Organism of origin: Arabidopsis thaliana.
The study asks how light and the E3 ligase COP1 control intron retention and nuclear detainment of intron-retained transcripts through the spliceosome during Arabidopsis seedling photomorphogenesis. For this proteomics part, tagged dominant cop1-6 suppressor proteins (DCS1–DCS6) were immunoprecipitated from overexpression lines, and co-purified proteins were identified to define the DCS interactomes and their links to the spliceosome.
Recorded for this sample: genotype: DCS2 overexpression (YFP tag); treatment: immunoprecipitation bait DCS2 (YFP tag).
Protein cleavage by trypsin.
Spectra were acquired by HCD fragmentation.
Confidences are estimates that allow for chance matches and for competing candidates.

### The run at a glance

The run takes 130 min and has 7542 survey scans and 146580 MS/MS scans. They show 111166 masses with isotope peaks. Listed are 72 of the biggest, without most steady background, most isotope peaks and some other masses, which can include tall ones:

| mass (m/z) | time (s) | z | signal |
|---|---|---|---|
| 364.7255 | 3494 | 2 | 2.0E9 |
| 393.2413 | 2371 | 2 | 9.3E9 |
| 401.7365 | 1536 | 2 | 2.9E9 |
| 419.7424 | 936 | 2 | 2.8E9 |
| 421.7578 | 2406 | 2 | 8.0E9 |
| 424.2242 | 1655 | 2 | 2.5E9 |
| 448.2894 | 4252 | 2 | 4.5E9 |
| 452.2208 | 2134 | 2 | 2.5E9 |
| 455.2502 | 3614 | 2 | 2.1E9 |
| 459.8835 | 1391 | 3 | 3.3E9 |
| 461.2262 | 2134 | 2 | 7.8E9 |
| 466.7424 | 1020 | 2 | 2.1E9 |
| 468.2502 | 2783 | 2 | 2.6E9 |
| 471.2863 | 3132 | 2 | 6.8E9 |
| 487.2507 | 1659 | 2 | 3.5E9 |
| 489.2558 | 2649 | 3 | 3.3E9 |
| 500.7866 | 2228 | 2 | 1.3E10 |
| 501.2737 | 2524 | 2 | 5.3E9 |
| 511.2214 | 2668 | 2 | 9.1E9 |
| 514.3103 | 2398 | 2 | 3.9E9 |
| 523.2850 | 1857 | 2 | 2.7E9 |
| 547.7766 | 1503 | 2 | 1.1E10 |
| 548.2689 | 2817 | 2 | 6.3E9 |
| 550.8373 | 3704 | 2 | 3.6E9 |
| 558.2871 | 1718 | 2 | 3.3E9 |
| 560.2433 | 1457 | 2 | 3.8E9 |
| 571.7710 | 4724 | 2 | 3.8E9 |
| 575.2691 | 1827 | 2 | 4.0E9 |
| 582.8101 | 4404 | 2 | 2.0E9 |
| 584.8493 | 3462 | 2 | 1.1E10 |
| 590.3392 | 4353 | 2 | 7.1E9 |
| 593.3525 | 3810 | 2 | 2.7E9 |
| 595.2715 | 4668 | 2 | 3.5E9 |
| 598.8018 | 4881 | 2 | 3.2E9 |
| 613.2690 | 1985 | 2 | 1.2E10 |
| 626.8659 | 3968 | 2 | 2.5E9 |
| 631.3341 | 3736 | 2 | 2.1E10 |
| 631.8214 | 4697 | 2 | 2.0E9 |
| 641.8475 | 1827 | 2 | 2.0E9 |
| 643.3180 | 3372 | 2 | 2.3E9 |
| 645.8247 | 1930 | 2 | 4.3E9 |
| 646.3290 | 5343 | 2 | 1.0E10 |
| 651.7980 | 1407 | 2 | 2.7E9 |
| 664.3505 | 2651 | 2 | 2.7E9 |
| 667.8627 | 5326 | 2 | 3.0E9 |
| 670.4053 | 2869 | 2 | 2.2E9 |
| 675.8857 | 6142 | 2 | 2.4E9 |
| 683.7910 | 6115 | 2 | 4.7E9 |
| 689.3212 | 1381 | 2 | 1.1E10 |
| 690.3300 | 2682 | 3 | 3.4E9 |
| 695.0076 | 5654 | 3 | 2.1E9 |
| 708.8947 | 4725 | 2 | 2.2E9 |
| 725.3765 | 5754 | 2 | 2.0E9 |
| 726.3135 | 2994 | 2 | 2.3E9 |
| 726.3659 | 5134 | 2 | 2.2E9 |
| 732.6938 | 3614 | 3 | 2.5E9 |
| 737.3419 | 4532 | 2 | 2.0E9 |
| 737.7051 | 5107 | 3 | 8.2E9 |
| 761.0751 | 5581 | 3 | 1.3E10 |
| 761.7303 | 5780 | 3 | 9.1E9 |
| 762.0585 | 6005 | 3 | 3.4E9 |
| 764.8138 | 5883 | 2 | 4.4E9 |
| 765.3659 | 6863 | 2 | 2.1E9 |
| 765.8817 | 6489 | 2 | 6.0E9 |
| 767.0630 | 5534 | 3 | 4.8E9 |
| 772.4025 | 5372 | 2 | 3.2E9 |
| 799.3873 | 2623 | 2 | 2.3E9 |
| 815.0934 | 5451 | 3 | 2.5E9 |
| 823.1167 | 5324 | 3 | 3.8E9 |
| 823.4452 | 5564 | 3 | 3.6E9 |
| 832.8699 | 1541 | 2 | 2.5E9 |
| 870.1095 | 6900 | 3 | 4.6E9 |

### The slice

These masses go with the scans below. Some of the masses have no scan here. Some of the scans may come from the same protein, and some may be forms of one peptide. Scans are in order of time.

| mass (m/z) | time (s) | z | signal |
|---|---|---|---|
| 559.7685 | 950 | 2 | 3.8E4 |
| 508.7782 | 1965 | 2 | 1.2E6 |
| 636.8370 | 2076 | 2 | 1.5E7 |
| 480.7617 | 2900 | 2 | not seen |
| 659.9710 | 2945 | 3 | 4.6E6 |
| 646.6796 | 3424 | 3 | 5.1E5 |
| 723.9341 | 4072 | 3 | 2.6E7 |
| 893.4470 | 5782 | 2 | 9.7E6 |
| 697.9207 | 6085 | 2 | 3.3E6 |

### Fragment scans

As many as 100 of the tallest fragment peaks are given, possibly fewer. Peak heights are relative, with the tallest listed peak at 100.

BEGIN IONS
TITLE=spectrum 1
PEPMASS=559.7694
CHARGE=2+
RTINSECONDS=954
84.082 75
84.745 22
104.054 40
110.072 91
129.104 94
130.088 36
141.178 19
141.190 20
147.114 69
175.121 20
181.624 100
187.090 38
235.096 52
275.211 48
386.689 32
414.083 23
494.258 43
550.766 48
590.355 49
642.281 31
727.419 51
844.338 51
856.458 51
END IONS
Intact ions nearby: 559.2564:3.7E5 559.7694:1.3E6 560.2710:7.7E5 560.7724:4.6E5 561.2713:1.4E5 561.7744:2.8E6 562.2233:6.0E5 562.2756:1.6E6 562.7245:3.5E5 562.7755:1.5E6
Best hit: no peptide assigned

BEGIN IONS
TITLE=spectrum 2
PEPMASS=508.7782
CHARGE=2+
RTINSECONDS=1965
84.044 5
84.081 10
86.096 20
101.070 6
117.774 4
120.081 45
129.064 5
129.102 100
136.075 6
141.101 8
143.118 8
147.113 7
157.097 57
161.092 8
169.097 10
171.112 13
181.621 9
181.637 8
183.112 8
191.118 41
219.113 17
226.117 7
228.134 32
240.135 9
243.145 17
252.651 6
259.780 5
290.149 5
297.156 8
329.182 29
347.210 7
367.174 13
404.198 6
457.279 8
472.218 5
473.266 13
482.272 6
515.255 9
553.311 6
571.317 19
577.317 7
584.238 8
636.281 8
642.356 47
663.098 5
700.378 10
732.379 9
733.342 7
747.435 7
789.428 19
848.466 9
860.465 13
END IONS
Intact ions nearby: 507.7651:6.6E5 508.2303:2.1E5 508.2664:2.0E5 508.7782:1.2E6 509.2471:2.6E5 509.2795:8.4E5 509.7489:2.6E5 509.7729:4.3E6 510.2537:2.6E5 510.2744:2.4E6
Best hit: GVAFANKPAAA
Chance of being right: 99%
From: Malate dehydrogenase, chloroplastic (At3g47520, Q9SN86)
Annotation: 84.081 is imm K-NH3; 120.081 is imm F; 129.102 is a_2; 141.101 is internal PA-CO; 143.118 is internal VA-CO; 157.097 is b_2; 161.092 is y_2; 169.097 is internal PA; 171.112 is internal VA; 191.118 is internal AF-CO; 219.113 is internal AF; 228.134 is b_3; 240.135 is internal PAA; 243.145 is internal NK; 290.149 is internal AFA; 329.182 is y_4; 457.279 is y_5; 571.317 is y_6; 642.356 is y_7; 789.428 is y_8; 860.465 is y_9

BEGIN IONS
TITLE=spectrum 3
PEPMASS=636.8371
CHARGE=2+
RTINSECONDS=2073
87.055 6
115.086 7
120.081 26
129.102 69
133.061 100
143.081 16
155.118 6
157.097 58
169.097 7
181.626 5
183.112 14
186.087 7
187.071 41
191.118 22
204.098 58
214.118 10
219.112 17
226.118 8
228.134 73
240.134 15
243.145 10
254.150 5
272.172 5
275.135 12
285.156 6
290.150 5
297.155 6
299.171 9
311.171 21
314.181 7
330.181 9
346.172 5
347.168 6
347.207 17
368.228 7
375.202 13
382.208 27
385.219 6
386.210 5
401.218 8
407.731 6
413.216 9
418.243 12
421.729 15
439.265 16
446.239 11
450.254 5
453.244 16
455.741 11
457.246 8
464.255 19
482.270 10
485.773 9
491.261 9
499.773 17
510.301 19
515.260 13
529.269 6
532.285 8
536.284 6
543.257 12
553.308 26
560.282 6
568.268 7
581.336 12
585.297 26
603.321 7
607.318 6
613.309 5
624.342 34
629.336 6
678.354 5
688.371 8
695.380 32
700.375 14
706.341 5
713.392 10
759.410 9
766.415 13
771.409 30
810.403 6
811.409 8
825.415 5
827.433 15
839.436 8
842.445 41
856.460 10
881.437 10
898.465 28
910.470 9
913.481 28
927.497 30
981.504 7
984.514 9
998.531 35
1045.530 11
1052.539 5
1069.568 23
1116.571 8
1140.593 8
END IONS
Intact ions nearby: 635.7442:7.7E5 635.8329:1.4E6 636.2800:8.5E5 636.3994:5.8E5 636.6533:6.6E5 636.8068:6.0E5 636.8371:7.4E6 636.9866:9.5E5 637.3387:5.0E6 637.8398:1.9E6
Against scan 2, the neutral mass is about 256.12 Da heavier. Shared peaks include scan 2's b_2 and b_3. Shifted by that mass: scan 2's y_4 to 585.297 (y_7 here), y_5 to 713.392 (y_8 here), y_6 to 827.433 (y_9 here), y_7 to 898.465 (y_10 here), y_8 to 1045.530 (y_11 here).
Best hit: GVAFANKPAAAAAN
Chance of being right: 99%
From: Malate dehydrogenase, chloroplastic (At3g47520, Q9SN86)
Annotation: 87.055 is imm N; 115.086 is internal AA-CO; 120.081 is imm F; 129.102 is a_2; 133.061 is y_1; 143.081 is internal AA; 157.097 is b_2; 169.097 is internal PA; 186.087 is y_2-H2O; 187.071 is y_2-NH3; 191.118 is internal AF-CO; 204.098 is y_2; 214.118 is internal AAA; 219.112 is internal AF; 228.134 is b_3; 240.134 is internal PAA; 243.145 is internal NK; 275.135 is y_3; 285.156 is internal AAAA; 290.150 is internal AFA; 311.171 is internal PAAA; 314.181 is internal ANK; 346.172 is y_4; 347.207 is a_4; 368.228 is internal KPAA; 375.202 is b_4; 382.208 is internal PAAAA; 418.243 is a_5; 446.239 is b_5; 453.244 is internal PAAAAA; 455.741 is b_10-NH3^2; 464.255 is b_10^2; 491.261 is b_11-NH3^2; 499.773 is b_11^2; 532.285 is a_6; 543.257 is b_6-NH3; 560.282 is b_6; 568.268 is y_7-NH3; 585.297 is y_7; 688.371 is b_7; 713.392 is y_8; 810.403 is y_9-NH3; 827.433 is y_9; 839.436 is b_9-NH3; 856.460 is b_9; 881.437 is y_10-NH3; 898.465 is y_10; 910.470 is b_10-NH3; 927.497 is b_10; 981.504 is b_11-NH3; 998.531 is b_11; 1045.530 is y_11; 1052.539 is b_12-NH3; 1069.568 is b_12; 1116.571 is y_12

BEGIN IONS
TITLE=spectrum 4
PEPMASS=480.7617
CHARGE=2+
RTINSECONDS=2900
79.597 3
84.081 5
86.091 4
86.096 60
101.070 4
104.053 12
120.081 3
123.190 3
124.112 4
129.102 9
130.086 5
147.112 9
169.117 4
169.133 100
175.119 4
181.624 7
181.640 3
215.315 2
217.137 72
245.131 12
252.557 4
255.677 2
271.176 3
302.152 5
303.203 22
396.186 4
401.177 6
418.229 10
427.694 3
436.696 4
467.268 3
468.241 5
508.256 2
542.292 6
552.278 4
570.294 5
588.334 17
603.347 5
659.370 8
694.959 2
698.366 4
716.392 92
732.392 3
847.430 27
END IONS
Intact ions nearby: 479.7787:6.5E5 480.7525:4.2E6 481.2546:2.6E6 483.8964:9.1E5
Best hit: LMGAGLDGVK
Chance of being right: 99%
From: Proton pump-interactor 1 (PPI1, O23144)
Annotation: 84.081 is imm K-NH3; 86.096 is imm L/I; 104.053 is imm M; 129.102 is y_1-H2O; 130.086 is y_1-NH3; 147.112 is y_1; 217.137 is a_2; 245.131 is b_2; 302.152 is b_3; 303.203 is y_3; 418.229 is y_4; 588.334 is y_6; 659.370 is y_7; 716.392 is y_8; 847.430 is y_9

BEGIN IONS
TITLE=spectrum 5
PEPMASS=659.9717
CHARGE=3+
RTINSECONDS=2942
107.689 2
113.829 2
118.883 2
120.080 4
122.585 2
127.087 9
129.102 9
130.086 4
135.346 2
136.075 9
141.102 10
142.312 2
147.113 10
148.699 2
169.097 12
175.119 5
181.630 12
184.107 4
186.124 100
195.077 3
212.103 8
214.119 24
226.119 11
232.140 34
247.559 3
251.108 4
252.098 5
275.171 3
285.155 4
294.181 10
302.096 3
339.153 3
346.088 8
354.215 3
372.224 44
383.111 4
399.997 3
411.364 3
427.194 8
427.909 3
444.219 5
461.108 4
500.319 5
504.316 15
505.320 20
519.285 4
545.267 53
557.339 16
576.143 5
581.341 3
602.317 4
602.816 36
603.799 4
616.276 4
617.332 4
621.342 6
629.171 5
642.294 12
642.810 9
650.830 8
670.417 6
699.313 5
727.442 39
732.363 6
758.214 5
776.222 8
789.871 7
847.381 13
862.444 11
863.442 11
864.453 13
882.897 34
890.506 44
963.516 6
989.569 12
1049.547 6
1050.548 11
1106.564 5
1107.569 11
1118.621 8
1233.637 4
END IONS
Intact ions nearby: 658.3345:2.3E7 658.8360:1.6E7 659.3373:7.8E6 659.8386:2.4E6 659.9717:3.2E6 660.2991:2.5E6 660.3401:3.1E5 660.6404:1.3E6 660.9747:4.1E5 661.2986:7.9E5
Best hit: NVADDDDDEVYGLGKPQK
Chance of being right: 99%
From: Proton pump-interactor 1 (PPI1, O23144)
Annotation: 129.102 is y_1-H2O; 130.086 is y_1-NH3; 136.075 is imm Y; 147.113 is y_1; 186.124 is a_2; 214.119 is b_2; 226.119 is internal PQ; 275.171 is y_2; 285.155 is b_3; 302.096 is internal ADD; 346.088 is internal DDD; 354.215 is y_3-H2O; 372.224 is y_3; 500.319 is y_4; 557.339 is y_5; 617.332 is y_11^2; 670.417 is y_6; 727.442 is y_7; 732.363 is y_13^2; 789.871 is y_14^2; 847.381 is y_15^2; 882.897 is y_16^2; 890.506 is y_8; 989.569 is y_9; 1118.621 is y_10; 1233.637 is y_11

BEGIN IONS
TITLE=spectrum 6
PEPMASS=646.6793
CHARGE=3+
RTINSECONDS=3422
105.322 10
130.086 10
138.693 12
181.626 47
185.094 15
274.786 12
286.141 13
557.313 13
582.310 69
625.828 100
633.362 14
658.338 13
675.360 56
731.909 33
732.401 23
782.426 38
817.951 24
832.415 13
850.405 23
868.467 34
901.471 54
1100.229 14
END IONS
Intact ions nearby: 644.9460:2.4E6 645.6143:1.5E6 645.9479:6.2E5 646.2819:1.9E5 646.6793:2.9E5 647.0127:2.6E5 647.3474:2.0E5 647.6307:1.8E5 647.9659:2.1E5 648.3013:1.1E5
Best hit: TTTATLVSPPPSIDRPER
Chance of being right: 90%
From: Protein ACCUMULATION AND REPLICATION OF CHLOROPLASTS 6, chloroplastic (ARC6, Q9FIG9)
Annotation: 185.094 is b_2-H2O; 286.141 is b_3-H2O; 557.313 is y_4; 582.310 is y_10^2; 625.828 is y_11^2; 675.360 is y_12^2; 731.909 is y_13^2; 782.426 is y_14^2; 868.467 is y_16^2

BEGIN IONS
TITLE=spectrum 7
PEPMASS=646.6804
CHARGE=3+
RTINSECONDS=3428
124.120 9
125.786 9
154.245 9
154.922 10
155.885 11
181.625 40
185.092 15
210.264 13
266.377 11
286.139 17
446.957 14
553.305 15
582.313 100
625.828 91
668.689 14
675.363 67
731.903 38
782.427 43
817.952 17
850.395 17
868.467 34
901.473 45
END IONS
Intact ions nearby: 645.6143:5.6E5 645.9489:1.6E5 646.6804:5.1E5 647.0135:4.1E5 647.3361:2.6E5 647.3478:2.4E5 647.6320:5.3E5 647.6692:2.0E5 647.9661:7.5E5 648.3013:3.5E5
The same precursor as scan 6 and at about the same time. Shared peaks include that scan's y_10^2, y_11^2, y_12^2, y_13^2, y_14^2 and y_16^2.
Best hit: TTTATLVSPPPSIDRPER
Chance of being right: 90%
From: Protein ACCUMULATION AND REPLICATION OF CHLOROPLASTS 6, chloroplastic (ARC6, Q9FIG9)
Annotation: 185.092 is b_2-H2O; 286.139 is b_3-H2O; 582.313 is y_10^2; 625.828 is y_11^2; 675.363 is y_12^2; 731.903 is y_13^2; 782.427 is y_14^2; 868.467 is y_16^2

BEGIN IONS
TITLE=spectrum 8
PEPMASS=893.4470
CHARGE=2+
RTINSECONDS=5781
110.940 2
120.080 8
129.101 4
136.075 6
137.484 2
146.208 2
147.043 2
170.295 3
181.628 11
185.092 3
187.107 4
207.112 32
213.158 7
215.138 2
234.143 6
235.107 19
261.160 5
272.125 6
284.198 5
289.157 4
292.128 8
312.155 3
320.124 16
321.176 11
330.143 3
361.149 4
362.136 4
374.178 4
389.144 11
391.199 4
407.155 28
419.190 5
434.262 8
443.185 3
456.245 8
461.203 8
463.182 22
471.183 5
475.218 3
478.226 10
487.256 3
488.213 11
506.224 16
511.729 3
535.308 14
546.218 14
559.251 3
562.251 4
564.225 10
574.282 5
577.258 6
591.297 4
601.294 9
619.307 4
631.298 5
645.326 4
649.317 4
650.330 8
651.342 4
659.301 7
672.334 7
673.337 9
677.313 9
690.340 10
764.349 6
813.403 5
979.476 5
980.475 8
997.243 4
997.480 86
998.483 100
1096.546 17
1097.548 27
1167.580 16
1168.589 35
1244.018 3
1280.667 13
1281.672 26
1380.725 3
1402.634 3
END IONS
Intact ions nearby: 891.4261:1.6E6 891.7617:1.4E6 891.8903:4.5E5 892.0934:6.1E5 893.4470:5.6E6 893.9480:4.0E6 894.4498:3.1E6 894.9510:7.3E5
Best hit: SFGDVLAVPSYDTISSK
Chance of being right: 99%
From: Probable mitochondrial-processing peptidase subunit alpha-1, mitochondrial (MPPalpha1, Q9ZU25)
Annotation: 120.080 is imm F; 129.101 is y_1-H2O; 136.075 is imm Y; 185.092 is internal PS; 207.112 is a_2; 213.158 is internal VL; 215.138 is internal TI; 234.143 is y_2; 235.107 is b_2; 272.125 is internal GDV; 284.198 is internal VLA; 292.128 is b_3; 320.124 is internal FGD; 321.176 is y_3; 389.144 is b_4-H2O; 407.155 is b_4; 419.190 is internal FGDV; 434.262 is y_4; 463.182 is internal PSYD; 478.226 is a_5; 488.213 is b_5-H2O; 506.224 is b_5; 535.308 is y_5; 564.225 is internal PSYDT; 601.294 is b_6-H2O; 619.307 is b_6; 650.330 is y_6; 672.334 is b_7-H2O; 677.313 is internal PSYDTI; 690.340 is b_7; 813.403 is y_7; 979.476 is y_9-H2O; 997.480 is y_9; 998.483 is y_9 M+1; 1096.546 is y_10; 1167.580 is y_11; 1280.667 is y_12

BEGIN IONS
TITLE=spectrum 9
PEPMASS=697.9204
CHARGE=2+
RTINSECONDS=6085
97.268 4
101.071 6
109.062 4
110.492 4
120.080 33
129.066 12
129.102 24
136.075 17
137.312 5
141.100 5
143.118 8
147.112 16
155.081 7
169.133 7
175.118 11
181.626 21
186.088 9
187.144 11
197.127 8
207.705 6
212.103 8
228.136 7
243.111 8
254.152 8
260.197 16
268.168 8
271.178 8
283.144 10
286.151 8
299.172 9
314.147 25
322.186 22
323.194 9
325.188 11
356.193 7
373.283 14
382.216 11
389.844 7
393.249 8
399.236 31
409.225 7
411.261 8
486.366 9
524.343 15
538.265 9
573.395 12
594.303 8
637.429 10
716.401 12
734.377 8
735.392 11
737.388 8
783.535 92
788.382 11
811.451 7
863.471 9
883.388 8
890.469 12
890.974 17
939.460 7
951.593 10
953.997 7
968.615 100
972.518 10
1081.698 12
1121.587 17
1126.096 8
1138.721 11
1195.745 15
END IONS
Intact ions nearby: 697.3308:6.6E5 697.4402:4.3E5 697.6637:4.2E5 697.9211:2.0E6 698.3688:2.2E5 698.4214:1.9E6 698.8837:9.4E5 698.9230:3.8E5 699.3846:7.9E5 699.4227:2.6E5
Best hit: GAAGGIGQPLSLLIK
Chance of being right: 99%
From: Malate dehydrogenase, chloroplastic (At3g47520, Q9SN86)
Annotation: 101.071 is a_2; 129.066 is b_2; 129.102 is y_1-H2O; 147.112 is y_1; 186.088 is internal AGG; 228.136 is internal GGI; 260.197 is y_2; 286.151 is a_5; 299.172 is internal IGQ; 314.147 is b_5; 356.193 is internal GIGQ; 373.283 is y_3; 409.225 is b_6-H2O; 411.261 is internal PLSL; 486.366 is y_4; 524.343 is internal PLSLL; 573.395 is y_5; 594.303 is b_8-H2O; 637.429 is internal PLSLLI; 783.535 is y_7; 951.593 is y_9-NH3; 968.615 is y_9; 1081.698 is y_10; 1138.721 is y_11; 1195.745 is y_12

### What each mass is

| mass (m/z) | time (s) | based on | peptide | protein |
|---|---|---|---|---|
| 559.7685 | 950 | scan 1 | no label | - |
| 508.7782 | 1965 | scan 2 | GVAFANKPAAA | At3g47520 |
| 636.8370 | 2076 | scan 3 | GVAFANKPAAAAAN | At3g47520 |
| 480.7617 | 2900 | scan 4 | LMGAGLDGVK | PPI1 |
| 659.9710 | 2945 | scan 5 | NVADDDDDEVYGLGKPQK | PPI1 |
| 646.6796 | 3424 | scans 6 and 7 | TTTATLVSPPPSIDRPER | ARC6 |
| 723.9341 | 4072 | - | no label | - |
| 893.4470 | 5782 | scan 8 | SFGDVLAVPSYDTISSK | MPPalpha1 |
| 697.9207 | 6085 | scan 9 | GAAGGIGQPLSLLIK | At3g47520 |

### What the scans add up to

- Scans 2, 3 and 9: 3 peptides of Malate dehydrogenase, chloroplastic (At3g47520, Q9SN86). These scans cover residues 89-103 and 390-403 of its 403 residues.
- Scans 4 and 5: 2 peptides of Proton pump-interactor 1 (PPI1, O23144). These scans cover residues 246-255 and 444-461 of its 612 residues.